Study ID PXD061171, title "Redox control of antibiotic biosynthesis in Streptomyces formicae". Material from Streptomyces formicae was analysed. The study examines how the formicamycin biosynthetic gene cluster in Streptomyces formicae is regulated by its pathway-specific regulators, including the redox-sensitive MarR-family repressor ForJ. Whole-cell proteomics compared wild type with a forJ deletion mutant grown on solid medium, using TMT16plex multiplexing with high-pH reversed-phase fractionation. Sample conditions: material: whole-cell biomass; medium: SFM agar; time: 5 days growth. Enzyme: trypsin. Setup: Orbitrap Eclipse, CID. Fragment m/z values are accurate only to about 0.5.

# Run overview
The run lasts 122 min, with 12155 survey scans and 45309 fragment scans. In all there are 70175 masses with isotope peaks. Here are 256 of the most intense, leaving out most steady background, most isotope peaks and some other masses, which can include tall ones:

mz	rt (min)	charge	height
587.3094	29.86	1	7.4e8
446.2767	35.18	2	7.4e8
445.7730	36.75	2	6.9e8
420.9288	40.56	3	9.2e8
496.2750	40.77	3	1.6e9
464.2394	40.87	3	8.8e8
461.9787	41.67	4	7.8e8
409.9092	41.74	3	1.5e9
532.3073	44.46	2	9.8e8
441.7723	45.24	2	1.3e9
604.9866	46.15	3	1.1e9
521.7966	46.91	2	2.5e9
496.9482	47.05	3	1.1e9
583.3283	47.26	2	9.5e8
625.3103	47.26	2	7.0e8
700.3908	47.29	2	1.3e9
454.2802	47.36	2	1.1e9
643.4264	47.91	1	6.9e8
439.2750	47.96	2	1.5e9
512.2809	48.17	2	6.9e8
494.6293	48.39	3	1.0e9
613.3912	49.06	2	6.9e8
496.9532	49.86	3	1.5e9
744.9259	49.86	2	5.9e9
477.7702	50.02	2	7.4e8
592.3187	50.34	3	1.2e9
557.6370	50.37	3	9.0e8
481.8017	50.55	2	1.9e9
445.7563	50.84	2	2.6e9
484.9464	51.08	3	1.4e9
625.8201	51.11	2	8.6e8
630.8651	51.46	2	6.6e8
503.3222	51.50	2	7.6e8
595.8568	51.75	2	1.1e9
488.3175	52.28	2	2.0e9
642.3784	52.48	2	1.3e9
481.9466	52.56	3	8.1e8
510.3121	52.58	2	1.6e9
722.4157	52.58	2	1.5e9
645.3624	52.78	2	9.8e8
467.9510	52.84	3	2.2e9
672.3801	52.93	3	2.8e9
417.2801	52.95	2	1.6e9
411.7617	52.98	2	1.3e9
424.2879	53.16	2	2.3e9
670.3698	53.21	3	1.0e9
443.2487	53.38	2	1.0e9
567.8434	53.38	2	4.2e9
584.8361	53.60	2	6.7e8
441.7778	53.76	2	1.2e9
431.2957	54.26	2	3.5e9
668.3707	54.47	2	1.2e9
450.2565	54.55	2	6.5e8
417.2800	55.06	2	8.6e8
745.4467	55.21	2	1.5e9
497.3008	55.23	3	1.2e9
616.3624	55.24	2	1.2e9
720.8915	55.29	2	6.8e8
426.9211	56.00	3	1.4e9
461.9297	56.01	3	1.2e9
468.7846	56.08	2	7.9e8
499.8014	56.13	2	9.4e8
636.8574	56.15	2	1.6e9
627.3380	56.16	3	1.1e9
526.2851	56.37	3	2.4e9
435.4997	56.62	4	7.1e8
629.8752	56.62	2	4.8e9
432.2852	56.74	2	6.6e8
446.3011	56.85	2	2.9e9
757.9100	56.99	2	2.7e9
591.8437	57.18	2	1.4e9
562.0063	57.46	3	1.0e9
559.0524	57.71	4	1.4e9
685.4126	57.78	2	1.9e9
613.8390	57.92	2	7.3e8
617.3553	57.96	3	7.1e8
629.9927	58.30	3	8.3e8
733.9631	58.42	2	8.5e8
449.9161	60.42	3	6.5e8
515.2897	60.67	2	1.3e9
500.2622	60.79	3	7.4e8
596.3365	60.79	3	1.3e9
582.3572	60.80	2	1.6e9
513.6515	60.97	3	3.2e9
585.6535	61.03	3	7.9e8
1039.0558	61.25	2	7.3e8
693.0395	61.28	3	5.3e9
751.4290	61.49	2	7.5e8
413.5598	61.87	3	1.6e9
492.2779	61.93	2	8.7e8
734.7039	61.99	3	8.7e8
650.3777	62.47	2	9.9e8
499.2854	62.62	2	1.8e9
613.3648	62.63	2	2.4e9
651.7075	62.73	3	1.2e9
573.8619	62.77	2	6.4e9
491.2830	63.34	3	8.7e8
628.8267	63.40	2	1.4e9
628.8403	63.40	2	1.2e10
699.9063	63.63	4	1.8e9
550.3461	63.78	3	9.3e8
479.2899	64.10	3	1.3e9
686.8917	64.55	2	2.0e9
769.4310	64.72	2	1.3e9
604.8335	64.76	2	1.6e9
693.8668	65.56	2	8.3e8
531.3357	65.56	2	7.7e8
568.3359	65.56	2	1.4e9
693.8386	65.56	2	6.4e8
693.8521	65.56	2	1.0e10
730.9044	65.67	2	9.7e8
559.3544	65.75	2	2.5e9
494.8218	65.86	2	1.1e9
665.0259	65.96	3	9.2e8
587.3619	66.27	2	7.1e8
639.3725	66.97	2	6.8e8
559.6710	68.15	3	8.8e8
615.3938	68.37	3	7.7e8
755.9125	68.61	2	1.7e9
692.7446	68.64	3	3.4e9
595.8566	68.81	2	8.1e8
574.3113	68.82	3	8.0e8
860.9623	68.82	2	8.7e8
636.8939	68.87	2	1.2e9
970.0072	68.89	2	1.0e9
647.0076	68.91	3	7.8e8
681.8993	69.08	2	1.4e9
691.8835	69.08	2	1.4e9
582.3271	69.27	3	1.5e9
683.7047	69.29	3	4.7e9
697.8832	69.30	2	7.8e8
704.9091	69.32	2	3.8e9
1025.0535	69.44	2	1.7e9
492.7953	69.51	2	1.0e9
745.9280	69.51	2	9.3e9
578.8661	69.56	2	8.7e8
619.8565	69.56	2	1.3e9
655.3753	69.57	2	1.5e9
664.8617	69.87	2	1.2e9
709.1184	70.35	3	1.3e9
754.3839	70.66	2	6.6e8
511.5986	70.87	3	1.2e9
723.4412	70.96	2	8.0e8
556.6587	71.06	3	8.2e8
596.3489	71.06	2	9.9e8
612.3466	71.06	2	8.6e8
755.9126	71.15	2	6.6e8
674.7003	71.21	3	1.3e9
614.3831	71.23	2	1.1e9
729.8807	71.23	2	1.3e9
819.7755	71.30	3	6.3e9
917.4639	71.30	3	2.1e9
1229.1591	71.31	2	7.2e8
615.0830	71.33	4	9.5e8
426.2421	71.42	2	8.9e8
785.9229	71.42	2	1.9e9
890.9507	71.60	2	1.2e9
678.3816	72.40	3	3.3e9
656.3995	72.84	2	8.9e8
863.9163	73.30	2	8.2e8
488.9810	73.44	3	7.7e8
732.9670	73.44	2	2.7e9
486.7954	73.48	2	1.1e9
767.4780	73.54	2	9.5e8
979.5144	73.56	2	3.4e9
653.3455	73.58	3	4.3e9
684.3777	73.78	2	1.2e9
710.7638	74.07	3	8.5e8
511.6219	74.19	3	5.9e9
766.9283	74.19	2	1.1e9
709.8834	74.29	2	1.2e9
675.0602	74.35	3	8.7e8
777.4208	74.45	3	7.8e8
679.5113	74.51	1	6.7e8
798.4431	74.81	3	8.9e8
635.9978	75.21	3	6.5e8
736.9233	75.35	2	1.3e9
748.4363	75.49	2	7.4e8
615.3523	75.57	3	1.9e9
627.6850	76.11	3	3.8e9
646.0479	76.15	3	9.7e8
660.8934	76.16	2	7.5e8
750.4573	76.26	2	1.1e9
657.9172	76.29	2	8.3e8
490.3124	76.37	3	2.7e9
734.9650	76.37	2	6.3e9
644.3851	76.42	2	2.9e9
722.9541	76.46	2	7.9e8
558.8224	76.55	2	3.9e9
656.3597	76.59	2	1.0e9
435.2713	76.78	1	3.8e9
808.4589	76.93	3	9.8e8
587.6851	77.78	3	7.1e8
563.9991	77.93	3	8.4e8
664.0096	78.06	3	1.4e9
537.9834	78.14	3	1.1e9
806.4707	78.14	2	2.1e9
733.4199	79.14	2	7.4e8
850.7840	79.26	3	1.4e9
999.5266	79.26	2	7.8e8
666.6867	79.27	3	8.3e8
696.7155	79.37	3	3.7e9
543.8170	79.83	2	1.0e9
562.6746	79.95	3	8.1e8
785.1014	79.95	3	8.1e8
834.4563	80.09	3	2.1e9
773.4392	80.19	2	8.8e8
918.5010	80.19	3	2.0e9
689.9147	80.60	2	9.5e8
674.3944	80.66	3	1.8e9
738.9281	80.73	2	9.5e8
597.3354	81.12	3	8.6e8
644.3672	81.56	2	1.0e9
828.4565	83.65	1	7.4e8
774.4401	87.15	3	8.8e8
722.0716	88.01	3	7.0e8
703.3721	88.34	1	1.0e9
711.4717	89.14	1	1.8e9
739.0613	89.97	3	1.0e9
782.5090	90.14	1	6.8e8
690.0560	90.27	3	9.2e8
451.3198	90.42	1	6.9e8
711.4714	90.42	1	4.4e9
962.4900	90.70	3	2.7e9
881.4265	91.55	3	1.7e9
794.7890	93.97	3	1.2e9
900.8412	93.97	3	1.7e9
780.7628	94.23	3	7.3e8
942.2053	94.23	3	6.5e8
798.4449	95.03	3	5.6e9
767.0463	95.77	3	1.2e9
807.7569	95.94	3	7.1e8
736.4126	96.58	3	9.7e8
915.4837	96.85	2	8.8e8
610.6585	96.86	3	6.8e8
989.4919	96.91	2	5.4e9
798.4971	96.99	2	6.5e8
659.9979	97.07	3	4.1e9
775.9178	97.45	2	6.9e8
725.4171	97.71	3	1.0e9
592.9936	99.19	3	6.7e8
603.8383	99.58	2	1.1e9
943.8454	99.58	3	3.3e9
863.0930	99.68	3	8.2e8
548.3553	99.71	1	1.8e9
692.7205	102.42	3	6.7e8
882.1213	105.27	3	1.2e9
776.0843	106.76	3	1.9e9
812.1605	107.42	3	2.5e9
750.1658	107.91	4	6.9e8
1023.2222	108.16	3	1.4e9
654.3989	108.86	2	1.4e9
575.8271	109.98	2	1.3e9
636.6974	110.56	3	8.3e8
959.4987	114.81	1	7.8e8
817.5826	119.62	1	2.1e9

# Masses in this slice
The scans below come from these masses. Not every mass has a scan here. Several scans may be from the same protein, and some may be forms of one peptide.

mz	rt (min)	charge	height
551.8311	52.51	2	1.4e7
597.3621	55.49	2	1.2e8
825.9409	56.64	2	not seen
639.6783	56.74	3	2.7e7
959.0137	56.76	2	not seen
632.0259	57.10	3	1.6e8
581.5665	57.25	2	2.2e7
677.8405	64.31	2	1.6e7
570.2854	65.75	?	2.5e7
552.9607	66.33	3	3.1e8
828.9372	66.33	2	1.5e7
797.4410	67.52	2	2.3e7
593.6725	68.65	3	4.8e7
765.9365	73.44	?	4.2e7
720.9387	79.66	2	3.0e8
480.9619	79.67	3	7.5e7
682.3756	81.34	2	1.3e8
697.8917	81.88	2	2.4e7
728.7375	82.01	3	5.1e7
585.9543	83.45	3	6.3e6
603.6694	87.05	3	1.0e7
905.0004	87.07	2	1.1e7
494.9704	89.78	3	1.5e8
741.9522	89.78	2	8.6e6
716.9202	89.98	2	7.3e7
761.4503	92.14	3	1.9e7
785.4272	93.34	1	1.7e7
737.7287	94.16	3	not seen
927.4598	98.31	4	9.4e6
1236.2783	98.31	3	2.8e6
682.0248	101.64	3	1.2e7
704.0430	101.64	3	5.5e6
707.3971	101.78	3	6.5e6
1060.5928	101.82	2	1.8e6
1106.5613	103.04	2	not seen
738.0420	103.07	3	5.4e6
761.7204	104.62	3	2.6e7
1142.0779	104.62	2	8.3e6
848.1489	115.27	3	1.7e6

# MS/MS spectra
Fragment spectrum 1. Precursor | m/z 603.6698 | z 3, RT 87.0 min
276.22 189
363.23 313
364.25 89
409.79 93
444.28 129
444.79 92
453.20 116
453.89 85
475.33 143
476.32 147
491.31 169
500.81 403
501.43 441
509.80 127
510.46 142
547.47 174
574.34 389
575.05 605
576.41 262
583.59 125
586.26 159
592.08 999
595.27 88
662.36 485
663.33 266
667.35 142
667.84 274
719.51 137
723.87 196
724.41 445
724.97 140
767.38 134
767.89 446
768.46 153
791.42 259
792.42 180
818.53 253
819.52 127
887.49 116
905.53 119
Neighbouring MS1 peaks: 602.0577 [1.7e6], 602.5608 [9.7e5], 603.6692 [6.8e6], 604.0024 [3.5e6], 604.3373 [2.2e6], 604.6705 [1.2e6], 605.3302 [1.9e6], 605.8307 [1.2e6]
Likeliest peptide: [+304.2071]-LSDVVSLEGELSTR (0.99)
From: Putative lipoprotein (KY5_6204c, A0A291QI07)
Peak identities: [(276.22, "y2"), (363.23, "y3"), (364.25, "y3 M+1"), (476.32, "y4"), (500.81, "b7-H2O++"), (509.80, "b7++"), (574.34, "b8++"), (595.27, "y11++"), (662.36, "y6"), (663.33, "y6 M+1"), (667.35, "b10++"), (719.51, "b4"), (723.87, "b11++"), (767.89, "b12++"), (791.42, "y7"), (818.53, "b5"), (819.52, "b5 M+1"), (887.49, "y8-NH3 or b6-H2O"), (905.53, "b6")]

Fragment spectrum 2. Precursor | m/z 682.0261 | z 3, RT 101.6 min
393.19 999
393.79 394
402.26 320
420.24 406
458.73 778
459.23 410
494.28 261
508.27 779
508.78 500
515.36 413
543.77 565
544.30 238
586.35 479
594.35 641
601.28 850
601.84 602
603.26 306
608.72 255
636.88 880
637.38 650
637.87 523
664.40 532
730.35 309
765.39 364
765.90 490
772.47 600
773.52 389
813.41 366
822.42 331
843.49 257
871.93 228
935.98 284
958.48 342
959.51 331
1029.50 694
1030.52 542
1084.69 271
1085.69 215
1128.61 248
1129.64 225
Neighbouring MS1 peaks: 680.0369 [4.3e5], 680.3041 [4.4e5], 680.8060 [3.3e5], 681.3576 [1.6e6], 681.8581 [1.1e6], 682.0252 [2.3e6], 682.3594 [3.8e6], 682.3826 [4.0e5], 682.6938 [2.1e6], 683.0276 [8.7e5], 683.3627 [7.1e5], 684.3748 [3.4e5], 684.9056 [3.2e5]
Likeliest peptide: [+304.2071]-DLHDMVADAWALVQR (0.99)
From: UDP-glucose 4-epimerase (KY5_0697c, A0A291Q2J6)
Peak identities: [(393.19, "b4++"), (402.26, "y3"), (420.24, "b1"), (458.73, "b5++"), (508.27, "b6++"), (515.36, "y4"), (543.77, "b7++"), (586.35, "y5"), (601.28, "b8++"), (636.88, "b9++"), (730.35, "b10++"), (765.39, "b11++"), (772.47, "y6"), (773.52, "y6 M+1"), (813.41, "y14++"), (843.49, "y7"), (871.93, "b13++"), (935.98, "b14++"), (958.48, "y8"), (1029.50, "y9"), (1030.52, "y9 M+1"), (1128.61, "y10")]

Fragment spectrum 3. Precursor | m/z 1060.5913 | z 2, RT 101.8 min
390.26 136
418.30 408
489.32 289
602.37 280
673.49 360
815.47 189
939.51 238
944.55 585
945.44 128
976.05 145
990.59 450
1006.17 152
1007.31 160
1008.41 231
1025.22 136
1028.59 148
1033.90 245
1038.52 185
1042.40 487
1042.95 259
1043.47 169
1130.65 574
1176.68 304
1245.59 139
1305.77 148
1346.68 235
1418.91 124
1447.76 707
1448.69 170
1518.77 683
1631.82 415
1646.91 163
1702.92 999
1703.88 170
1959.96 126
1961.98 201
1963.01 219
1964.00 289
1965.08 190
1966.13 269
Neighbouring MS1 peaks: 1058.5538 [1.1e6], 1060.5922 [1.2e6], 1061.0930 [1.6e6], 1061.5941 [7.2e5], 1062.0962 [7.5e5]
Likeliest peptide: [+304.2071]-IALATTDADEIVETVVR (0.99)
From: NADP-dependent malic enzyme (J4032_06795, A0ABY3WFC5)
Peak identities: [(390.26, "a1"), (418.30, "b1"), (489.32, "b2"), (602.37, "b3"), (673.49, "b4"), (815.47, "y7"), (944.55, "y8"), (945.44, "y8 M+1"), (990.59, "b7"), (1130.65, "y10"), (1176.68, "b9"), (1245.59, "y11"), (1305.77, "b10"), (1346.68, "y12"), (1418.91, "b11"), (1447.76, "y13"), (1448.69, "y13 M+1"), (1518.77, "y14"), (1631.82, "y15"), (1646.91, "b13"), (1702.92, "y16"), (1703.88, "y16 M+1")]

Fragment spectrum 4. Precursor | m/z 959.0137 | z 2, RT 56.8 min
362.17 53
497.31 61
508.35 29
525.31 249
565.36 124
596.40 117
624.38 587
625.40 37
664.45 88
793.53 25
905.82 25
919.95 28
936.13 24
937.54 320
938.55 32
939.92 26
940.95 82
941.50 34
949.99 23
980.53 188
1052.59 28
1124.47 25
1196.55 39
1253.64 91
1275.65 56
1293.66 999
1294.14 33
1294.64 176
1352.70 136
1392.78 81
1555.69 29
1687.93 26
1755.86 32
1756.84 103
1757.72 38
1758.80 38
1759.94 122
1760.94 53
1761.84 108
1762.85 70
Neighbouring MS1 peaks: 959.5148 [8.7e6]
Likeliest peptide: [+304.2071]-GYVPGSDGSEVGGK[+304.2071] (0.99)
From: Putative membrane protein (KY5_4048, A0A291QC33)
Peak identities: [(362.17, "b1"), (497.31, "a2"), (508.35, "y2"), (525.31, "b2"), (565.36, "y3"), (596.40, "a3"), (624.38, "b3"), (625.40, "b3 M+1"), (664.45, "y4"), (793.53, "y5"), (937.54, "y7"), (938.55, "y7 M+1"), (949.99, "prec-H2O++"), (980.53, "b7"), (1052.59, "y8"), (1124.47, "b9"), (1196.55, "y10"), (1253.64, "b10"), (1275.65, "y11-H2O"), (1293.66, "y11"), (1352.70, "b11"), (1392.78, "y12"), (1555.69, "y13")]

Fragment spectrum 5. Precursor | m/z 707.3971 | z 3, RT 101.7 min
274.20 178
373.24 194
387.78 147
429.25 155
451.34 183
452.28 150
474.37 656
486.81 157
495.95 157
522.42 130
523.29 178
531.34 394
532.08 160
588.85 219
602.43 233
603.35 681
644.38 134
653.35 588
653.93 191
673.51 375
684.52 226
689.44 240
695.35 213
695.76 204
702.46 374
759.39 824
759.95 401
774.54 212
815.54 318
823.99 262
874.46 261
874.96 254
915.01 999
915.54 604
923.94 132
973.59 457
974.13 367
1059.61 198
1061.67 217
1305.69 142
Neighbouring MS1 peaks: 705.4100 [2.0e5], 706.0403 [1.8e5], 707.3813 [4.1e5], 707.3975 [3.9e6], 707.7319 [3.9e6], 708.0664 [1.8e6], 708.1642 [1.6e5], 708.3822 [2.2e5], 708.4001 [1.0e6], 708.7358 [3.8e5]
The same neutral mass as scan 3, in a different charge state and at about the same time. Shared peaks include scan 3's b3, b4, b10 and y7.
Likeliest peptide: [+304.2071]-IALATTDADEIVETVVR (0.99)
From: NADP-dependent malic enzyme (J4032_06795, A0ABY3WFC5)
Peak identities: [(274.20, "y2"), (373.24, "y3"), (387.78, "b5++"), (474.37, "y4"), (495.95, "b7++"), (522.42, "b8-H2O++"), (531.34, "b8++"), (588.85, "b9++"), (602.43, "b3"), (603.35, "y5"), (644.38, "b10-H2O++"), (653.35, "b10++"), (673.51, "b4"), (684.52, "y6-H2O"), (702.46, "y6"), (759.39, "b12++"), (774.54, "b5"), (815.54, "y7"), (823.99, "b13++"), (874.46, "b14++"), (915.01, "b15-H2O++"), (923.94, "b15++"), (973.59, "b16++"), (1059.61, "y9"), (1061.67, "b8"), (1305.69, "b10")]

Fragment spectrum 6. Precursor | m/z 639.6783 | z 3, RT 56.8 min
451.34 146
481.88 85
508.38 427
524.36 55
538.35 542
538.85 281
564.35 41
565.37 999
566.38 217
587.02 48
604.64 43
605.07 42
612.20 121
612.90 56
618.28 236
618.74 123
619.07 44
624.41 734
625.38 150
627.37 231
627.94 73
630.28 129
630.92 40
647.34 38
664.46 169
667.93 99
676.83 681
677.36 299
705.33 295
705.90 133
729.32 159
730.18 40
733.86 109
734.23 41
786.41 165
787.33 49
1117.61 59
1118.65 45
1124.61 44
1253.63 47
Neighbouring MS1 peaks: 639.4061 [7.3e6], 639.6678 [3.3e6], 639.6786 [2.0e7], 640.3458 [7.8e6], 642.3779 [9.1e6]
The same neutral mass as scan 4, in a different charge state and at about the same time. The peaks in common include scan 4's b3, b9, b10, y2, y3 and y4.
Likeliest peptide: [+304.2071]-GYVPGSDGSEVGGK[+304.2071] (0.90)
From: Putative membrane protein (KY5_4048, A0A291QC33)
Peak identities: [(451.34, "y1"), (481.88, "b7-H2O++"), (508.38, "y2"), (565.37, "y3"), (566.38, "y3 M+1"), (618.28, "b10-H2O++"), (624.41, "b3"), (625.38, "b3 M+1"), (627.37, "b10++"), (664.46, "y4"), (667.93, "b11-H2O++"), (676.83, "b11++"), (705.33, "b12++"), (733.86, "b13++"), (1124.61, "b9"), (1253.63, "b10")]

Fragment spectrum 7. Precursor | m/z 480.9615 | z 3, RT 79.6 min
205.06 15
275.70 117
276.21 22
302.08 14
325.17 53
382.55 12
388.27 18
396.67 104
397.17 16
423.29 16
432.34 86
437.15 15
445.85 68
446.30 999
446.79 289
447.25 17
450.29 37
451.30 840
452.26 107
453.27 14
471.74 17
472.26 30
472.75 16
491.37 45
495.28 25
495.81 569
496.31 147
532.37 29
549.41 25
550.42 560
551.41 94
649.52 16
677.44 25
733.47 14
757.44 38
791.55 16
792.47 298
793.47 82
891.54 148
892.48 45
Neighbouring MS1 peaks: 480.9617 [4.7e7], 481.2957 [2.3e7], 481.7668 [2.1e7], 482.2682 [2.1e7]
Likeliest peptide: [+304.2071]-SVWDVVK[+304.2071] (0.99)
From: UDP-glucose 4-epimerase (KY5_0697c, A0A291Q2J6)
Peak identities: [(275.70, "y2++"), (396.67, "b4++"), (446.30, "b5++"), (451.30, "y1"), (452.26, "y1 M+1"), (491.37, "b2"), (495.81, "b6++"), (532.37, "y2-H2O"), (550.42, "y2"), (551.41, "y2 M+1"), (677.44, "b3"), (792.47, "b4"), (793.47, "b4 M+1"), (891.54, "b5"), (892.48, "b5 M+1")]

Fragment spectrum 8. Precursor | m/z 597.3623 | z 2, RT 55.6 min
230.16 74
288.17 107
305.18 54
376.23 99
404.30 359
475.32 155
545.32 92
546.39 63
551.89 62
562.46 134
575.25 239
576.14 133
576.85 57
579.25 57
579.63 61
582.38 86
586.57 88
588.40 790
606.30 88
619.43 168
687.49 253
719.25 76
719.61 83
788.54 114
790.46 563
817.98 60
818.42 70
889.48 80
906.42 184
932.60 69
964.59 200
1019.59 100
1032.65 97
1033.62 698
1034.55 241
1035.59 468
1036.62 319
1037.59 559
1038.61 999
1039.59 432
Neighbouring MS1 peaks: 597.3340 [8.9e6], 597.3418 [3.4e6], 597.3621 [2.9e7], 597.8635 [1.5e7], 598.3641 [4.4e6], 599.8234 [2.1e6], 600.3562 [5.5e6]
Likeliest peptide: [+304.2071]-VAIVTGSSR (0.99)
From: 3-oxoacyl-[acyl-carrier protein] reductase (KY5_3756, A0A291QBC6)
Peak identities: [(376.23, "a1"), (404.30, "b1"), (475.32, "b2"), (606.30, "y6"), (687.49, "b4"), (719.61, "y7"), (788.54, "b5"), (790.46, "y8"), (932.60, "b7"), (1019.59, "b8")]

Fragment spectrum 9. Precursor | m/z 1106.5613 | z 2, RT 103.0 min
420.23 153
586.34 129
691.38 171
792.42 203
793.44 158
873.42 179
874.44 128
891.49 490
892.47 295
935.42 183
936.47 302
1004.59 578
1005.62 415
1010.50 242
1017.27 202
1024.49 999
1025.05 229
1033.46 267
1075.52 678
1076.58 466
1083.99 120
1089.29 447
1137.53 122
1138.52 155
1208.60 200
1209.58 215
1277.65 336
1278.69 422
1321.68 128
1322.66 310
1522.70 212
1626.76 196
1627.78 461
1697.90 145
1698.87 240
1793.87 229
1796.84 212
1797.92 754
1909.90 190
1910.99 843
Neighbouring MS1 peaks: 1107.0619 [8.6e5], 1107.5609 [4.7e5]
Likeliest peptide: [+304.2071]-DAAETVLASDSFDAVLHF (0.99)
From: UDP-glucose 4-epimerase (KY5_0697c, A0A291Q2J6)
Peak identities: [(420.23, "b1"), (586.34, "y5"), (691.38, "b4"), (792.42, "b5"), (873.42, "b6-H2O"), (874.44, "b6-H2O M+1"), (891.49, "b6"), (892.47, "b6 M+1"), (935.42, "y8"), (1004.59, "b7"), (1005.62, "b7 M+1"), (1024.49, "b17++"), (1075.52, "b8"), (1076.58, "b8 M+1"), (1137.53, "y10"), (1208.60, "y11"), (1277.65, "b10"), (1321.68, "y12"), (1626.76, "b13"), (1697.90, "b14"), (1796.84, "b15"), (1909.90, "b16")]

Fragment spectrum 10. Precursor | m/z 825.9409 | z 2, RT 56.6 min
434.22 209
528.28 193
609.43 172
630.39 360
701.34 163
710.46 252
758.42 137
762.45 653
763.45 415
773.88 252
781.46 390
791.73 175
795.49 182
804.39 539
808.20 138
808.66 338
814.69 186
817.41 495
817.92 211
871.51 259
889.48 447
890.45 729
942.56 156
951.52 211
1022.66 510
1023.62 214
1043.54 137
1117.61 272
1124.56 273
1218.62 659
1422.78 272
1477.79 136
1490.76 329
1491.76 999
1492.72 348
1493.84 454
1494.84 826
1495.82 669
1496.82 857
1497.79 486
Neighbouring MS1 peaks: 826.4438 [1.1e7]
Likeliest peptide: [+304.2071]-ETGGLPYTPNAAR (0.45)
From: Putative membrane protein (KY5_4048, A0A291QC33), if the peptide is right
Peak identities: [(434.22, "b1"), (528.28, "y5"), (609.43, "y12++"), (762.45, "b5"), (763.45, "b5 M+1"), (817.92, "prec-NH3++"), (871.51, "y8-H2O"), (889.48, "y8"), (1022.66, "b7"), (1023.62, "b7 M+1")]

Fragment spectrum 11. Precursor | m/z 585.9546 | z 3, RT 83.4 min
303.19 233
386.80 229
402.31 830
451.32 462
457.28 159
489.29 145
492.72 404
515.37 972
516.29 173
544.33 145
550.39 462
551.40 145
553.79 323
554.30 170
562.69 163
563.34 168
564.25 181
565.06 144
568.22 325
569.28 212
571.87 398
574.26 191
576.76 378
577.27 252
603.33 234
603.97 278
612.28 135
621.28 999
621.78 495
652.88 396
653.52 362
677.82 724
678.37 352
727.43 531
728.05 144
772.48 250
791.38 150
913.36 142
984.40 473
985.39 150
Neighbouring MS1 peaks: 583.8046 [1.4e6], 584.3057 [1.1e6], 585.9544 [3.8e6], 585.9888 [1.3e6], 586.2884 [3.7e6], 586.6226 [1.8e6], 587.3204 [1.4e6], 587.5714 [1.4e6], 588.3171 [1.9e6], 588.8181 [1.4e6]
Compared with scan 2, this peptide measures about 288.21 Da lighter. Shared peaks include scan 2's y3, y4 and y6. Shifted by that mass, divided by the ion's charge: that scan's b8++ to 457.28, b9++ to 492.72, b11++ to 621.28, b14++ to 791.38.
Likeliest peptide: DLHDM[+15.9949]VADAWALVQR (0.80) / DLH[+15.9949]DMVADAWALVQR (0.15)
These differ only in where the modification sits.
From: UDP-glucose 4-epimerase (KY5_0697c, A0A291Q2J6)
Peak identities (top candidate): [(303.19, "y2"), (386.80, "y6++"), (402.31, "y3"), (457.28, "b8++"), (492.72, "b9++"), (515.37, "y4"), (516.29, "y4 M+1"), (576.76, "b10-H2O++"), (612.28, "b11-H2O++"), (621.28, "b11++"), (677.82, "b12++"), (727.43, "b13++ or b6"), (772.48, "y6"), (791.38, "b14++"), (913.36, "b8"), (984.40, "b9"), (985.39, "b9 M+1")]

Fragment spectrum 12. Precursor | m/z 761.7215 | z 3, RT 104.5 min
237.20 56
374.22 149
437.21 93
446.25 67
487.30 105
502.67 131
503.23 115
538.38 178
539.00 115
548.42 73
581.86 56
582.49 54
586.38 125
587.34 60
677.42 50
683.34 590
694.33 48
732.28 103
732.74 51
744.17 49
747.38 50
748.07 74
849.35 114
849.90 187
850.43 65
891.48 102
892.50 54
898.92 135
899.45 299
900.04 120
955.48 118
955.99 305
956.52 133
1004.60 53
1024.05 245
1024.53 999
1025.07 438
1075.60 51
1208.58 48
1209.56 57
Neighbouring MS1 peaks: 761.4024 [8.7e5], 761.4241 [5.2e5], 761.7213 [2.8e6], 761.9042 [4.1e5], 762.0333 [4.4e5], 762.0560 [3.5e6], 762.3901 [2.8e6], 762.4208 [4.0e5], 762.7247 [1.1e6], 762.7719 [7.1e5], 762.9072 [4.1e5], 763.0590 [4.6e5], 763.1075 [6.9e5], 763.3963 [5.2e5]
Compared with scan 9, this peptide measures about 71.03 Da heavier. The peaks in common include that scan's b6, b7, b8 and b17++. Moved by the same mass: that scan's y10 to 1208.58 (y11 here).
Likeliest peptide: [+304.2071]-DAAETVLASDSFDAVLHFA (0.90)
From: UDP-glucose 4-epimerase (KY5_0697c, A0A291Q2J6)
Peak identities: [(237.20, "y2"), (374.22, "y3"), (487.30, "y4"), (538.38, "b8++"), (581.86, "b9++"), (586.38, "y5"), (587.34, "y5 M+1"), (683.34, "b11++"), (747.38, "b12-H2O++"), (849.90, "b14++"), (891.48, "b6"), (892.50, "b6 M+1"), (898.92, "b15++"), (955.48, "b16++"), (1004.60, "b7"), (1024.05, "b17++"), (1075.60, "b8"), (1208.58, "y11")]

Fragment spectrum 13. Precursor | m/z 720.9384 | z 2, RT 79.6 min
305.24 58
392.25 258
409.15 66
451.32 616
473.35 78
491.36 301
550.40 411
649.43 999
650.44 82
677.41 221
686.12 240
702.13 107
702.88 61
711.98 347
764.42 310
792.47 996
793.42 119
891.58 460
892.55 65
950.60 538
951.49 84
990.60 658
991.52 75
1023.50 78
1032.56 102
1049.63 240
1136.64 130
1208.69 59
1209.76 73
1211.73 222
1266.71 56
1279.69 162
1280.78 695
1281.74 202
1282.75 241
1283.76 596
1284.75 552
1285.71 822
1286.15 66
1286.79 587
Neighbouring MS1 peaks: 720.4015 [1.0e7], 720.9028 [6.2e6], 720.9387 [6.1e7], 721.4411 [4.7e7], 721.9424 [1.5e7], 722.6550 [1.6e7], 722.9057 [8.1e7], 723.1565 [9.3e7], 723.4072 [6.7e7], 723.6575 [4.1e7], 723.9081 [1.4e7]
Same neutral mass as scan 7, in a different charge state and at about the same time. Recurring here: scan 7's b2, b3, b4, b5, y1 and y2.
Likeliest peptide: [+304.2071]-SVWDVVK[+304.2071] (0.99)
From: UDP-glucose 4-epimerase (KY5_0697c, A0A291Q2J6)
Peak identities: [(392.25, "b1"), (451.32, "y1"), (473.35, "b2-H2O"), (491.36, "b2"), (550.40, "y2"), (649.43, "y3 or a3"), (677.41, "b3"), (711.98, "prec-H2O++"), (764.42, "y4"), (792.47, "b4"), (793.42, "b4 M+1"), (891.58, "b5"), (892.55, "b5 M+1"), (950.60, "y5"), (951.49, "y5 M+1"), (990.60, "b6"), (991.52, "b6 M+1"), (1032.56, "y6-NH3"), (1049.63, "y6")]

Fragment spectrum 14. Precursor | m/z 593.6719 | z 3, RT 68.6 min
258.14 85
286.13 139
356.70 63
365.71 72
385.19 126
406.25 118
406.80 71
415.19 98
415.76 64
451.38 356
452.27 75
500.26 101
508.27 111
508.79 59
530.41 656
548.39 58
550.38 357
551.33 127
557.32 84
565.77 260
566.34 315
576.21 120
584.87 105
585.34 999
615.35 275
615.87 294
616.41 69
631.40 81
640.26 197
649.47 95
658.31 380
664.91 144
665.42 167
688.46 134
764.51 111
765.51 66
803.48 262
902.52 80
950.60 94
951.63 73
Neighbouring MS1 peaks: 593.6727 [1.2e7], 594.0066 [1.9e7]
Relative to scan 7, this peptide measures about 338.13 Da heavier. Shared peaks include scan 7's y1 and y2. Moved by the same mass, divided by the ion's charge: scan 7's b4++ to 565.77 (b8++ here), b6++ to 664.91 (b10++ here).
Likeliest peptide: [+304.2071]-GSGHSVWDVVK[+304.2071] (0.99)
From: UDP-glucose 4-epimerase (KY5_0697c, A0A291Q2J6)
Peak identities: [(356.70, "b5-H2O++"), (365.71, "b5++"), (406.25, "b6-H2O++"), (415.19, "b6++"), (451.38, "y1"), (452.27, "y1 M+1"), (508.27, "b7++"), (550.38, "y2"), (551.33, "y2 M+1"), (565.77, "b8++"), (615.35, "b9++ or a4"), (631.40, "y3-H2O"), (649.47, "y3"), (664.91, "b10++"), (764.51, "y4"), (765.51, "y4 M+1"), (950.60, "y5")]

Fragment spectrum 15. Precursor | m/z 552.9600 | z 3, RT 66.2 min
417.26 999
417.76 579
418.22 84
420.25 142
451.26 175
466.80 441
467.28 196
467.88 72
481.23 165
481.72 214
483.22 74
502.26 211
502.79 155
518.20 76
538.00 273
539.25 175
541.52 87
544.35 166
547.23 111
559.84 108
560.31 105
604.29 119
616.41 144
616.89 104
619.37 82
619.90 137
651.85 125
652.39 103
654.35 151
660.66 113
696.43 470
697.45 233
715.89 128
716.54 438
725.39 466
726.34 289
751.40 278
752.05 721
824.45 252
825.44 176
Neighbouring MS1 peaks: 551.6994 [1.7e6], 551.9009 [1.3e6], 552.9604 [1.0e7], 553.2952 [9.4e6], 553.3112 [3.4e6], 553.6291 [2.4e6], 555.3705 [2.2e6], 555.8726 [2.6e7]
Likeliest peptide: [+304.2071]-DYIHVADLAQAH (0.99)
From: UDP-glucose 4-epimerase (KY5_0697c, A0A291Q2J6)
Peak identities: [(417.26, "b4++"), (420.25, "b1"), (466.80, "b5++"), (481.23, "y9++"), (502.26, "b6++"), (538.00, "y10++"), (539.25, "y5"), (547.23, "prec-H2O+++"), (559.84, "b7++"), (616.41, "b8++"), (619.37, "y11++"), (651.85, "b9++"), (654.35, "y6"), (696.43, "b3"), (697.45, "b3 M+1"), (715.89, "b10++"), (725.39, "y7"), (751.40, "b11++"), (824.45, "y8")]

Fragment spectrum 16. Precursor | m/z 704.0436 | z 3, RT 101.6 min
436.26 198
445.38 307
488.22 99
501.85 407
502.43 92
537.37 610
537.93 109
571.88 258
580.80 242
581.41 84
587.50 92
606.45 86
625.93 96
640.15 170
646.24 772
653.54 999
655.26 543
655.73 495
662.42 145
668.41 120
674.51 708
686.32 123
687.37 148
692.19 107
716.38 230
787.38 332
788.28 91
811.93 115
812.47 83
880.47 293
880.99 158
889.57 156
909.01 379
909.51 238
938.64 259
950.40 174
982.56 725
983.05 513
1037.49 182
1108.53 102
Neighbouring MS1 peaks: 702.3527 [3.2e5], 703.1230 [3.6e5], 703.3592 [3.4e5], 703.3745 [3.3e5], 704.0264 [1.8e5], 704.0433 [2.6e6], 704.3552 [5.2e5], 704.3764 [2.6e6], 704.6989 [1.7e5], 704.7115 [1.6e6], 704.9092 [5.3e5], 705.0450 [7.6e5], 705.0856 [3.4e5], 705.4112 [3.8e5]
Likeliest peptide: [+304.2071]-LAIDTALASYADLHGFGA (0.99)
From: UDP-glucose 4-epimerase (KY5_0697c, A0A291Q2J6)
Peak identities: [(488.22, "y5"), (501.85, "b7++"), (537.37, "b8++"), (571.88, "b9-H2O++"), (580.80, "b9++"), (653.54, "b10-H2O++"), (662.42, "b10++"), (716.38, "y7"), (787.38, "y8"), (788.28, "y8 M+1"), (880.47, "b14++"), (889.57, "b6"), (909.01, "b15++"), (950.40, "y9"), (982.56, "b16++"), (1037.49, "y10"), (1108.53, "y11")]

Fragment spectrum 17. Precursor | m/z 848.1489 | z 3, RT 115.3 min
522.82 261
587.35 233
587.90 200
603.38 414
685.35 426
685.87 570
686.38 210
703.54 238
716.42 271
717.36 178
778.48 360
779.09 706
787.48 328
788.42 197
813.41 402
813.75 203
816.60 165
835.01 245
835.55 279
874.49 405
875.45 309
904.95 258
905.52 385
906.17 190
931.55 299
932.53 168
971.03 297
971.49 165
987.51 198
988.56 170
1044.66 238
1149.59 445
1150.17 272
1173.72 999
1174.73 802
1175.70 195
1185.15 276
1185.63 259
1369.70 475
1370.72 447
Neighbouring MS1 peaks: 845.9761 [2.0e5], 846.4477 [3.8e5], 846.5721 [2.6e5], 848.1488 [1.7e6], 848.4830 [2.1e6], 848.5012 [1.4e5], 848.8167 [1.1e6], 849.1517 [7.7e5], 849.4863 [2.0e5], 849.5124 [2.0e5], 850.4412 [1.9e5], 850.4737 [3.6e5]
Likeliest peptide: [+304.2071]-TLALLDLEPADVLSALDEIAR (0.99)
From: Serine phosphatase RsbU, regulator of sigma subunit (KY5_5192, A0A291QEI0)
Peak identities: [(522.82, "b7++"), (587.35, "b8++"), (603.38, "y5"), (685.35, "y13++"), (703.54, "b4"), (716.42, "y6"), (778.48, "b12++"), (787.48, "y7"), (788.42, "y7 M+1"), (816.60, "b5"), (835.01, "b13++"), (874.49, "y8"), (904.95, "b15-H2O++"), (931.55, "b6"), (932.53, "b6 M+1"), (971.03, "b16++"), (987.51, "y9"), (1044.66, "b7"), (1149.59, "b19++"), (1173.72, "b8"), (1174.73, "b8 M+1"), (1185.15, "b20++"), (1369.70, "y13"), (1370.72, "y13 M+1")]

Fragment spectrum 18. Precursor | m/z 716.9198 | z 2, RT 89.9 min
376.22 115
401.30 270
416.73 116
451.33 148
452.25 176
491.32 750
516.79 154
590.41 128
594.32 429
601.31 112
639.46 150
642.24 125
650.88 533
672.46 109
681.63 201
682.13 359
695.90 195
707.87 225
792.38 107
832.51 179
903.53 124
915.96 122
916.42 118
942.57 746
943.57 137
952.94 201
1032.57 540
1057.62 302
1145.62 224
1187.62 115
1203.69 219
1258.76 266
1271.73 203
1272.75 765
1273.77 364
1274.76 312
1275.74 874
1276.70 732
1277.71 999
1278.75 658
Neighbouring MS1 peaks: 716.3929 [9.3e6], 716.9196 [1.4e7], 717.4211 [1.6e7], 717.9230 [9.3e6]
Likeliest peptide: [+304.2071]-ADVEIAELLR (0.99)
From: Regulatory protein, TetR (KY5_1215c, A0A291Q3Z2)
Peak identities: [(376.22, "b1"), (401.30, "y3"), (491.32, "b2"), (590.41, "b3"), (601.31, "y5"), (707.87, "prec-H2O++"), (832.51, "b5"), (903.53, "b6"), (942.57, "y8"), (943.57, "y8 M+1"), (1032.57, "b7"), (1057.62, "y9"), (1145.62, "b8"), (1258.76, "b9")]

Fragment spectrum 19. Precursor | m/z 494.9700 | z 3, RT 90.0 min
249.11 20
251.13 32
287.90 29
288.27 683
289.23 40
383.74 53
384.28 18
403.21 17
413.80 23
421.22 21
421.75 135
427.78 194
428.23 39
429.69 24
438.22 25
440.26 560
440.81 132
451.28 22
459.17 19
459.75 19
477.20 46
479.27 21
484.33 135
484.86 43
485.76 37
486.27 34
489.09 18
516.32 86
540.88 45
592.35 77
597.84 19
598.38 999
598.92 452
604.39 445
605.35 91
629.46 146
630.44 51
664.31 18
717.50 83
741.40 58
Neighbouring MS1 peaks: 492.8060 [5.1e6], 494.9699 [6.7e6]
Likeliest peptide: [+304.2071]-LADLHLLDLR (0.99)
From: Alkaline phosphatase D family protein (J4032_26505, A0ABY3WTB6)
Peak identities: [(288.27, "y2"), (383.74, "y6++"), (427.78, "b5++"), (440.26, "y7++"), (484.33, "b6++"), (516.32, "y4"), (540.88, "b7++"), (598.38, "b8++"), (604.39, "b3"), (605.35, "b3 M+1"), (629.46, "y5"), (630.44, "y5 M+1"), (717.50, "b4")]

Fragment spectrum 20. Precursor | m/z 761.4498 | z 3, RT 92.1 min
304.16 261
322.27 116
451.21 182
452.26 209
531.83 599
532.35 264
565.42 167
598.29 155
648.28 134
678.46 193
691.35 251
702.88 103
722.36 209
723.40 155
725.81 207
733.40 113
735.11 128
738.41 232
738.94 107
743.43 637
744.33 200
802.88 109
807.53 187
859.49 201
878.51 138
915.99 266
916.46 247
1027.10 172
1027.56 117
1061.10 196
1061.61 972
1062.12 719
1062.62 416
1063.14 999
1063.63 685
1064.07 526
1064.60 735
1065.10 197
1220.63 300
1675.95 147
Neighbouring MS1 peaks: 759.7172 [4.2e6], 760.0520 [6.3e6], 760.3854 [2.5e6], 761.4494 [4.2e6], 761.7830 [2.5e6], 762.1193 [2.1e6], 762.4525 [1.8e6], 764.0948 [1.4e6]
Likeliest peptide: [+304.2071]-FLLEAGIGDVAVADRK[+304.2071] (0.50) / [+304.2071]-FLLEAGLGDVAVADRK[+304.2071] (0.50)
I/L variants: identical fragment masses.
From: NADP-dependent malic enzyme (J4032_06795, A0ABY3WFC5)
Peak identities (top candidate): [(304.16, "y2++"), (451.21, "y1"), (452.26, "b1"), (531.83, "y7++"), (565.42, "b2"), (678.46, "b3"), (702.88, "y11++"), (722.36, "y3"), (738.41, "y12++"), (802.88, "y13++"), (807.53, "b4"), (859.49, "y14++"), (878.51, "b5"), (915.99, "y15++"), (1062.62, "y7"), (1220.63, "b9"), (1675.95, "b14")]

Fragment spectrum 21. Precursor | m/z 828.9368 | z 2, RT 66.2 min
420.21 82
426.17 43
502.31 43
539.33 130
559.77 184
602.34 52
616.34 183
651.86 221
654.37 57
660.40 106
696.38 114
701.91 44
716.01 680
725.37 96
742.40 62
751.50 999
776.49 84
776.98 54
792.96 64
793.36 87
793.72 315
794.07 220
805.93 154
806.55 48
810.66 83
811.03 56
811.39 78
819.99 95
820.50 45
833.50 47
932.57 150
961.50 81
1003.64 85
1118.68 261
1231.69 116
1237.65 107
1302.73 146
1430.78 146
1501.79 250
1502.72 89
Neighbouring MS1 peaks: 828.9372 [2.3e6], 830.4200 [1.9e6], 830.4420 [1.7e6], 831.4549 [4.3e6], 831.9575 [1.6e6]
Same neutral mass as scan 15, in a different charge state and at about the same time. The peaks in common include that scan's b7++, b8++, b9++, b10++, b11++, y5, y6 and y7.
Likeliest peptide: [+304.2071]-DYIHVADLAQAH (0.99)
From: UDP-glucose 4-epimerase (KY5_0697c, A0A291Q2J6)
Peak identities: [(420.21, "b1"), (426.17, "y4"), (502.31, "b6++"), (539.33, "y5"), (559.77, "b7++"), (616.34, "b8++"), (651.86, "b9++"), (654.37, "y6"), (696.38, "b3"), (716.01, "b10++"), (725.37, "y7"), (742.40, "b11-H2O++"), (751.50, "b11++"), (806.55, "y8-H2O"), (819.99, "prec-H2O++"), (833.50, "b4"), (932.57, "b5"), (961.50, "y9"), (1003.64, "b6"), (1118.68, "b7"), (1231.69, "b8"), (1237.65, "y11"), (1302.73, "b9"), (1430.78, "b10"), (1501.79, "b11"), (1502.72, "b11 M+1")]

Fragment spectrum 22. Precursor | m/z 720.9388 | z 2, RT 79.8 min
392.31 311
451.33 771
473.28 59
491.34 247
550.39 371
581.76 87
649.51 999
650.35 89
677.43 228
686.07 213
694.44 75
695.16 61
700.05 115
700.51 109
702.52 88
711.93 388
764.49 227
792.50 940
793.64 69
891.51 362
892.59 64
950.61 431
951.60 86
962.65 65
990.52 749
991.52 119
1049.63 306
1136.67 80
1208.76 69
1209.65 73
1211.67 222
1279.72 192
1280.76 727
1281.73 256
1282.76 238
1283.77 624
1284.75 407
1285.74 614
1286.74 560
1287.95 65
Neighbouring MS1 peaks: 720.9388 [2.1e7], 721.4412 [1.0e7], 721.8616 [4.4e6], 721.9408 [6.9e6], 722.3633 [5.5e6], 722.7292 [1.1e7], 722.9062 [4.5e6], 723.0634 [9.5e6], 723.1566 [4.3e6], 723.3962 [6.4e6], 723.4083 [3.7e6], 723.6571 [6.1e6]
The same neutral mass as scan 7, in a different charge state and at about the same time. Shared peaks include scan 7's b2, b3, b4, b5, y1 and y2.
Likeliest peptide: [+304.2071]-SVWDVVK[+304.2071] (0.99)
From: UDP-glucose 4-epimerase (KY5_0697c, A0A291Q2J6)
Peak identities: [(392.31, "b1"), (451.33, "y1"), (473.28, "b2-H2O"), (491.34, "b2"), (550.39, "y2"), (649.51, "y3"), (650.35, "y3 M+1"), (677.43, "b3"), (711.93, "prec-H2O++"), (764.49, "y4"), (792.50, "b4"), (793.64, "b4 M+1"), (891.51, "b5"), (892.59, "b5 M+1"), (950.61, "y5"), (951.60, "y5 M+1"), (962.65, "a6"), (990.52, "b6"), (991.52, "b6 M+1"), (1049.63, "y6")]

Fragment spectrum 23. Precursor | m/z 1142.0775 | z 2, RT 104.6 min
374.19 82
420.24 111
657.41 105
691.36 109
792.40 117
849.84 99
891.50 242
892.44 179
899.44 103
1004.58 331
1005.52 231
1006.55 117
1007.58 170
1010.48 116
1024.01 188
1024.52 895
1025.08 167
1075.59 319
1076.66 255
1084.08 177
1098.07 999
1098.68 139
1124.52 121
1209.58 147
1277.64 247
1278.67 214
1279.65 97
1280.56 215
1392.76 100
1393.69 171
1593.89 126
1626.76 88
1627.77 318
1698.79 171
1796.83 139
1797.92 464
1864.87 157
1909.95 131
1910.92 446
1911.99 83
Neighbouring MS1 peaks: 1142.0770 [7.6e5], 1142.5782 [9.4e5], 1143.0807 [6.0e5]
The same neutral mass as scan 12, at another charge and at about the same time. Shared peaks include that scan's b6, b7, b8, b17++ and y3.
Likeliest peptide: [+304.2071]-DAAETVLASDSFDAVLHFA (0.99)
From: UDP-glucose 4-epimerase (KY5_0697c, A0A291Q2J6)
Peak identities: [(374.19, "y3"), (420.24, "b1"), (657.41, "y6"), (691.36, "b4"), (792.40, "b5"), (891.50, "b6"), (1004.58, "b7"), (1005.52, "b7 M+1"), (1024.52, "b17++"), (1075.59, "b8"), (1076.66, "b8 M+1"), (1277.64, "b10"), (1278.67, "b10 M+1"), (1392.76, "y13"), (1626.76, "b13"), (1796.83, "b15"), (1909.95, "b16")]

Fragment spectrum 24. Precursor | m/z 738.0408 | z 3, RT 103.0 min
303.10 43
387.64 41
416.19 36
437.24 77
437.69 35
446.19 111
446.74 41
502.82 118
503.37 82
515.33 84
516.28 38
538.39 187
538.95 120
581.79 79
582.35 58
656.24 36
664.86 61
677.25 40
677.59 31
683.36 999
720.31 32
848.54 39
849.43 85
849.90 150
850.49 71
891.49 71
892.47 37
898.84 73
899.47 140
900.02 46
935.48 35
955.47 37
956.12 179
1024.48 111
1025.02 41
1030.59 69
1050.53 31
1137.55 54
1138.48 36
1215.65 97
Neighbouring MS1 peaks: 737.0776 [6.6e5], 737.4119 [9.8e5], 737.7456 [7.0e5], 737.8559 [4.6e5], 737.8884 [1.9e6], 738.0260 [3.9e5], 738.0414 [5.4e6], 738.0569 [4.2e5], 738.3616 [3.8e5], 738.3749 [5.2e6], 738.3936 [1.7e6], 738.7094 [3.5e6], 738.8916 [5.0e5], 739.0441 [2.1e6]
The same neutral mass as scan 9, in a different charge state and at about the same time. Recurring here: that scan's b6, b17++, y8 and y10.
Likeliest peptide: [+304.2071]-DAAETVLASDSFDAVLHF (0.99)
From: UDP-glucose 4-epimerase (KY5_0697c, A0A291Q2J6)
Peak identities: [(303.10, "y2"), (416.19, "y3"), (446.19, "b6++"), (502.82, "b7++"), (515.33, "y4"), (516.28, "y4 M+1"), (538.39, "b8++"), (581.79, "b9++"), (848.54, "y7"), (849.90, "b14++"), (891.49, "b6"), (892.47, "b6 M+1"), (935.48, "y8"), (955.47, "b16++"), (1024.48, "b17++"), (1050.53, "y9"), (1137.55, "y10"), (1138.48, "y10 M+1")]

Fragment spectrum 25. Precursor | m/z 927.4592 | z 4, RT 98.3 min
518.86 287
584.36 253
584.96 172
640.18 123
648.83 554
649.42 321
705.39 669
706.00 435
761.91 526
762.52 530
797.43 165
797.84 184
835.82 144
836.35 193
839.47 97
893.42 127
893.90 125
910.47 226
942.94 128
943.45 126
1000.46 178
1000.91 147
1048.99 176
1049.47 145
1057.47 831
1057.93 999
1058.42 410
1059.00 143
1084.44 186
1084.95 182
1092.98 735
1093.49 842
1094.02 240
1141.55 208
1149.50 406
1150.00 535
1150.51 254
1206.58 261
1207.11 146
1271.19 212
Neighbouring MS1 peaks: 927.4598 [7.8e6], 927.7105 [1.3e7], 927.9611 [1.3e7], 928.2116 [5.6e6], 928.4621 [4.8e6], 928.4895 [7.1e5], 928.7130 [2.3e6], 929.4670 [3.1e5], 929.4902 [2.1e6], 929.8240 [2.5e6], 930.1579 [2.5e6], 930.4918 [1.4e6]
Likeliest peptide: [+304.2071]-FTSQAASGLEIIANDVDPAVSTTFNDEDYRR (0.90)
From: CobQ/CobB/MinD/ParA nucleotide binding domain-containing protein (KY5_5862c, A0A291QGF3)
Peak identities: [(640.18, "b3"), (705.39, "y18+++ or b11++"), (835.82, "y14++"), (839.47, "b5"), (893.90, "y15++"), (910.47, "b6"), (942.94, "y16++"), (1000.46, "y17++"), (1057.93, "y18++"), (1093.49, "y19++"), (1150.00, "y20++")]

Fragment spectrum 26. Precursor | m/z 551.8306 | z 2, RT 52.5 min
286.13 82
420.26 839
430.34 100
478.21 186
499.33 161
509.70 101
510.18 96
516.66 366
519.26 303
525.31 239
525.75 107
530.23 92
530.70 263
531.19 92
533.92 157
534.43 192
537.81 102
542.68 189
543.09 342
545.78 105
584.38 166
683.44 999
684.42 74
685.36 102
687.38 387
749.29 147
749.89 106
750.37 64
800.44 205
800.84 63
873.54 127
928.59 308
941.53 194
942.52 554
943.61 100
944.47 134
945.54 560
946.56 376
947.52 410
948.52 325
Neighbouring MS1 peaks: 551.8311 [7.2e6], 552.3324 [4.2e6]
Likeliest peptide: [+304.2071]-DVPALQR (0.85)
From: Uncharacterized protein (KY5_0196, A0A291Q141)
Peak identities: [(286.13, "y2-NH3"), (420.26, "b1"), (519.26, "b2"), (543.09, "prec-H2O++"), (584.38, "y5"), (683.44, "y6"), (684.42, "y6 M+1"), (687.38, "b4"), (800.44, "b5"), (928.59, "b6")]

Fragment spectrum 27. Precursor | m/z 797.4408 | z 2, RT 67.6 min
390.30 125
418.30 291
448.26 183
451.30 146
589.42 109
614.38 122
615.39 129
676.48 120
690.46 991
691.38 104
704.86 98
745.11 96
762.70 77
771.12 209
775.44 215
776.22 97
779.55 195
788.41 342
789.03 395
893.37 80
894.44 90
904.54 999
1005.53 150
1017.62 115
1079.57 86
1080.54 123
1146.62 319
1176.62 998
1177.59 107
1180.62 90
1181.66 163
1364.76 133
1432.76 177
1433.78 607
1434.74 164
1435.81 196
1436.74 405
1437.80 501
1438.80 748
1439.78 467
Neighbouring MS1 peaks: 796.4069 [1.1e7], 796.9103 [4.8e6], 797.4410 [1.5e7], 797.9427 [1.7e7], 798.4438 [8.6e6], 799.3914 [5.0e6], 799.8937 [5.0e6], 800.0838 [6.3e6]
Likeliest peptide: [+304.2071]-IGNSLDLETTAR (0.99)
From: Serine phosphatase RsbU, regulator of sigma subunit (KY5_5192, A0A291QEI0)
Peak identities: [(390.30, "a1"), (418.30, "b1"), (448.26, "y4"), (589.42, "b3"), (676.48, "b4"), (690.46, "y6"), (691.38, "y6 M+1"), (788.41, "prec-H2O++"), (904.54, "b6"), (1005.53, "y9"), (1017.62, "b7"), (1146.62, "b8"), (1176.62, "y11"), (1177.59, "y11 M+1")]

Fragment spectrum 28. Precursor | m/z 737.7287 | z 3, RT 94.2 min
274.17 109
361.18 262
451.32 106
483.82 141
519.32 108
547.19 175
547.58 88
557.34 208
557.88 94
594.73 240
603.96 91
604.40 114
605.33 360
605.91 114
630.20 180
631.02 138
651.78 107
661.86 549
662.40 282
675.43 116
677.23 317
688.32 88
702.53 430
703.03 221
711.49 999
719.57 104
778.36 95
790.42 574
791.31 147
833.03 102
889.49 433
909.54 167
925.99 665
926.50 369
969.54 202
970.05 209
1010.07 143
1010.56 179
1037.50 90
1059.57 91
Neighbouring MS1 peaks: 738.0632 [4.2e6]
Likeliest peptide: [+304.2071]-VASFSIGADGLVDQWSVR (0.99)
From: Serine phosphatase RsbU, regulator of sigma subunit (KY5_5192, A0A291QEI0)
Peak identities: [(274.17, "y2"), (361.18, "y3"), (547.19, "y4"), (605.33, "b10++"), (651.78, "y12++"), (661.86, "b11++"), (675.43, "y5"), (702.53, "b12-H2O++"), (711.49, "b12++"), (778.36, "b5-H2O"), (790.42, "y6"), (791.31, "y6 M+1"), (833.03, "b14++"), (889.49, "y7"), (909.54, "b6"), (925.99, "b15++"), (969.54, "b16++"), (1010.07, "b17-H2O++"), (1037.50, "b8"), (1059.57, "y9")]

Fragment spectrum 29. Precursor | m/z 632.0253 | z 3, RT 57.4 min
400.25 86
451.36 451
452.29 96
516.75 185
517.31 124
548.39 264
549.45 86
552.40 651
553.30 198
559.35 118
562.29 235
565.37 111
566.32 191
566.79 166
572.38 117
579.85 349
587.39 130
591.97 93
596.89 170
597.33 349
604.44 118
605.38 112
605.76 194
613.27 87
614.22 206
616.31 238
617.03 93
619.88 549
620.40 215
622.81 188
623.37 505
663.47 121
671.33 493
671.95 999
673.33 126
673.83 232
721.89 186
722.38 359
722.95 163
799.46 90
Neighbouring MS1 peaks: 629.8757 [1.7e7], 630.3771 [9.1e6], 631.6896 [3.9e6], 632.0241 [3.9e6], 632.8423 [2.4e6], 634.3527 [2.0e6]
Likeliest peptide: none found

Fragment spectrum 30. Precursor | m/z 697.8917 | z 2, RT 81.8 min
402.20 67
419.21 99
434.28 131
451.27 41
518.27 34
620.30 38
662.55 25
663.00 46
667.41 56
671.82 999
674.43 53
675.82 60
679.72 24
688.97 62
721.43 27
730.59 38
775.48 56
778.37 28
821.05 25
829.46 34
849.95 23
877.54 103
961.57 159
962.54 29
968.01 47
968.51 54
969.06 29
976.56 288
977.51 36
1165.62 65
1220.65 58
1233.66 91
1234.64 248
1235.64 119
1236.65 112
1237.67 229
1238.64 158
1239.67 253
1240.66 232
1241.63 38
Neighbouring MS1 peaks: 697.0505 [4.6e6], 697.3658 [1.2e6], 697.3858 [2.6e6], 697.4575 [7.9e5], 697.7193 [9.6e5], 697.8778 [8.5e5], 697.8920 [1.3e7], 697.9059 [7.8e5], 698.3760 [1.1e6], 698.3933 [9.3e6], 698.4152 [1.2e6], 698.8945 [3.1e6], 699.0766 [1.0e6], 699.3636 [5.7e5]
Likeliest peptide: [+304.2071]-EWTGVVPFR (0.99)
From: Serine phosphatase RsbU, regulator of sigma subunit (KY5_5192, A0A291QEI0)
Peak identities: [(402.20, "y3-NH3"), (419.21, "y3"), (434.28, "b1"), (518.27, "y4"), (620.30, "b2"), (674.43, "y6"), (688.97, "prec-H2O++"), (721.43, "b3"), (775.48, "y7"), (778.37, "b4"), (877.54, "b5"), (961.57, "y8"), (962.54, "y8 M+1"), (976.56, "b6"), (977.51, "b6 M+1"), (1220.65, "b8")]

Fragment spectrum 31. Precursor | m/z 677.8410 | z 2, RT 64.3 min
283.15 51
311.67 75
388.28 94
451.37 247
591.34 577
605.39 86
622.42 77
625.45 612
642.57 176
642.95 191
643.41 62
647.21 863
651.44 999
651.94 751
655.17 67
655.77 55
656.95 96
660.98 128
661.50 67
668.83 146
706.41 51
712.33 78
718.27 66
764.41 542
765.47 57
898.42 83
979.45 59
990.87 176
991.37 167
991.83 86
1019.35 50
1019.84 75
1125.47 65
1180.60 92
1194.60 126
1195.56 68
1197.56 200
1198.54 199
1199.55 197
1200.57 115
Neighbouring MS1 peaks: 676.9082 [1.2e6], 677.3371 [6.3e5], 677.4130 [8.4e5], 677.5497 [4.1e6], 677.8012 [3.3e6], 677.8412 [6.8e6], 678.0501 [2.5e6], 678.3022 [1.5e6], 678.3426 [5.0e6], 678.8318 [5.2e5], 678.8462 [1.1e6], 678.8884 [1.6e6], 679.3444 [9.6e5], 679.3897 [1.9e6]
Likeliest peptide: [+304.2071]-AC[+57.0215]LDWTER (0.90)
From: Transcriptional regulator, ArsR family (KY5_1567, A0A291Q513)
Peak identities: [(388.28, "y3-NH3"), (591.34, "y4"), (668.83, "prec-H2O++"), (706.41, "y5"), (764.41, "b4"), (765.47, "b4 M+1"), (979.45, "y7"), (1180.60, "b7")]

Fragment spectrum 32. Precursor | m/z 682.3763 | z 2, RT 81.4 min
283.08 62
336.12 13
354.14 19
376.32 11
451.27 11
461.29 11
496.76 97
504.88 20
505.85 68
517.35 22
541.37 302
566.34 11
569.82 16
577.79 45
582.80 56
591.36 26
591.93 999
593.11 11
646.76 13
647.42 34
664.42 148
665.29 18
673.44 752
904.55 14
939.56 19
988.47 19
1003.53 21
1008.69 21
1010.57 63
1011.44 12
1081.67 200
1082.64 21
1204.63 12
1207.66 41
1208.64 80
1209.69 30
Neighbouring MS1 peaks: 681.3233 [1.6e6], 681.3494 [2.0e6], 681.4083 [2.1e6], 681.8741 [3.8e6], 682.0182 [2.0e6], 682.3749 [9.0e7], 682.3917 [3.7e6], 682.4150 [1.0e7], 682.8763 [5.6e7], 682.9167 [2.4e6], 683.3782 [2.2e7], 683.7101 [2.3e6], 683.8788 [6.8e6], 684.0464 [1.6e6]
Likeliest peptide: [+304.2071]-IVFSSTAATY (0.98)
From: UDP-glucose 4-epimerase (KY5_0697c, A0A291Q2J6)
Peak identities: [(283.08, "y2"), (354.14, "y3"), (517.35, "b2"), (647.42, "b3-NH3"), (664.42, "b3"), (665.29, "b3 M+1"), (673.44, "prec-H2O++"), (939.56, "b6"), (1010.57, "b7"), (1011.44, "b7 M+1"), (1081.67, "b8"), (1082.64, "b8 M+1")]

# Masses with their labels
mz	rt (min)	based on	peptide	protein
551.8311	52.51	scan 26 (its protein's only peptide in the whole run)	[+304.2071]-DVPALQR	Uncharacterized protein (A0A291Q141) (rests on one peptide)
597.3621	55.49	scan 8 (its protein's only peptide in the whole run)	[+304.2071]-VAIVTGSSR	3-oxoacyl-[acyl-carrier protein] reductase (A0A291QBC6) (rests on one peptide)
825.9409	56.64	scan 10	[+304.2071]-ETGGLPYTPNAAR (only a guess)	Putative membrane protein (A0A291QC33), if the peptide is right
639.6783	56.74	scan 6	[+304.2071]-GYVPGSDGSEVGGK[+304.2071]	Putative membrane protein (A0A291QC33)
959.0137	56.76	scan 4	[+304.2071]-GYVPGSDGSEVGGK[+304.2071]	Putative membrane protein (A0A291QC33)
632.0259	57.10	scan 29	not assigned	-
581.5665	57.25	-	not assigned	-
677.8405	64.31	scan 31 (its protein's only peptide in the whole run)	[+304.2071]-AC[+57.0215]LDWTER	Transcriptional regulator, ArsR family (A0A291Q513) (rests on one peptide)
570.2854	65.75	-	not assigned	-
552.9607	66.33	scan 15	[+304.2071]-DYIHVADLAQAH	UDP-glucose 4-epimerase (A0A291Q2J6)
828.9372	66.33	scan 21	[+304.2071]-DYIHVADLAQAH	UDP-glucose 4-epimerase (A0A291Q2J6)
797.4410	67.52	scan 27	[+304.2071]-IGNSLDLETTAR	Serine phosphatase RsbU, regulator of sigma subunit (A0A291QEI0)
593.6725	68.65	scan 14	[+304.2071]-GSGHSVWDVVK[+304.2071]	UDP-glucose 4-epimerase (A0A291Q2J6)
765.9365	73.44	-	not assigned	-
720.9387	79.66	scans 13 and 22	[+304.2071]-SVWDVVK[+304.2071]	UDP-glucose 4-epimerase (A0A291Q2J6)
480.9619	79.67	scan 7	[+304.2071]-SVWDVVK[+304.2071]	UDP-glucose 4-epimerase (A0A291Q2J6)
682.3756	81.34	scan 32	[+304.2071]-IVFSSTAATY	UDP-glucose 4-epimerase (A0A291Q2J6)
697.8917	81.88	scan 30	[+304.2071]-EWTGVVPFR	Serine phosphatase RsbU, regulator of sigma subunit (A0A291QEI0)
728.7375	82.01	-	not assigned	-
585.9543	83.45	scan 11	DLHDM[+15.9949]VADAWALVQR (site uncertain)	UDP-glucose 4-epimerase (A0A291Q2J6)
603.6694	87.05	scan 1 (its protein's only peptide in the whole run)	[+304.2071]-LSDVVSLEGELSTR	Putative lipoprotein (A0A291QI07) (rests on one peptide)
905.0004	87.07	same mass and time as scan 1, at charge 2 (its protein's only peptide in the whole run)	[+304.2071]-LSDVVSLEGELSTR	Putative lipoprotein (A0A291QI07) (rests on one peptide)
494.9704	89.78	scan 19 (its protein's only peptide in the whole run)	[+304.2071]-LADLHLLDLR	Alkaline phosphatase D family protein (A0ABY3WTB6) (rests on one peptide)
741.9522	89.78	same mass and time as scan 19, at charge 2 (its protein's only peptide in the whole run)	[+304.2071]-LADLHLLDLR	Alkaline phosphatase D family protein (A0ABY3WTB6) (rests on one peptide)
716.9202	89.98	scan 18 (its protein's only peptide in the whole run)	[+304.2071]-ADVEIAELLR	Regulatory protein, TetR (A0A291Q3Z2) (rests on one peptide)
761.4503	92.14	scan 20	[+304.2071]-FLLEAGIGDVAVADRK[+304.2071] (I or L uncertain)	NADP-dependent malic enzyme (A0ABY3WFC5)
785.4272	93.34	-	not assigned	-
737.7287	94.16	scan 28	[+304.2071]-VASFSIGADGLVDQWSVR	Serine phosphatase RsbU, regulator of sigma subunit (A0A291QEI0)
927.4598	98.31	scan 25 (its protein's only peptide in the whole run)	[+304.2071]-FTSQAASGLEIIANDVDPAVSTTFNDEDYRR	CobQ/CobB/MinD/ParA nucleotide binding domain-containing protein (A0A291QGF3) (rests on one peptide)
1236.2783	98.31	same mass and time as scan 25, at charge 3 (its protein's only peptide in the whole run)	[+304.2071]-FTSQAASGLEIIANDVDPAVSTTFNDEDYRR	CobQ/CobB/MinD/ParA nucleotide binding domain-containing protein (A0A291QGF3) (rests on one peptide)
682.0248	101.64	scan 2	[+304.2071]-DLHDMVADAWALVQR	UDP-glucose 4-epimerase (A0A291Q2J6)
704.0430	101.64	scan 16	[+304.2071]-LAIDTALASYADLHGFGA	UDP-glucose 4-epimerase (A0A291Q2J6)
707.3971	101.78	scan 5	[+304.2071]-IALATTDADEIVETVVR	NADP-dependent malic enzyme (A0ABY3WFC5)
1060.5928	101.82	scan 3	[+304.2071]-IALATTDADEIVETVVR	NADP-dependent malic enzyme (A0ABY3WFC5)
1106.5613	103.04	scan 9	[+304.2071]-DAAETVLASDSFDAVLHF	UDP-glucose 4-epimerase (A0A291Q2J6)
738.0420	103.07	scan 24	[+304.2071]-DAAETVLASDSFDAVLHF	UDP-glucose 4-epimerase (A0A291Q2J6)
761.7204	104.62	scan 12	[+304.2071]-DAAETVLASDSFDAVLHFA	UDP-glucose 4-epimerase (A0A291Q2J6)
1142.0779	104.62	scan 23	[+304.2071]-DAAETVLASDSFDAVLHFA	UDP-glucose 4-epimerase (A0A291Q2J6)
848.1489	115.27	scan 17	[+304.2071]-TLALLDLEPADVLSALDEIAR	Serine phosphatase RsbU, regulator of sigma subunit (A0A291QEI0)

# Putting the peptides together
- Scans 2, 7, 9, 11, 12, 13, 14, 15, 16, 21, 22, 23, 24 and 32: 8 peptides of UDP-glucose 4-epimerase (KY5_0697c, A0A291Q2J6). These scans cover residues 54-72, 110-119, 144-161, 218-229, 249-259 and 302-316 of its 317 residues.
- Scans 3, 5 and 20: 2 peptides of NADP-dependent malic enzyme (J4032_06795, A0ABY3WFC5). These scans cover residues 127-143 and 223-238 of its 408 residues.
- Scans 17, 27, 28 and 30: 4 peptides of Serine phosphatase RsbU, regulator of sigma subunit (KY5_5192, A0A291QEI0). These scans cover residues 62-79, 121-129, 319-330 and 568-588 of its 885 residues.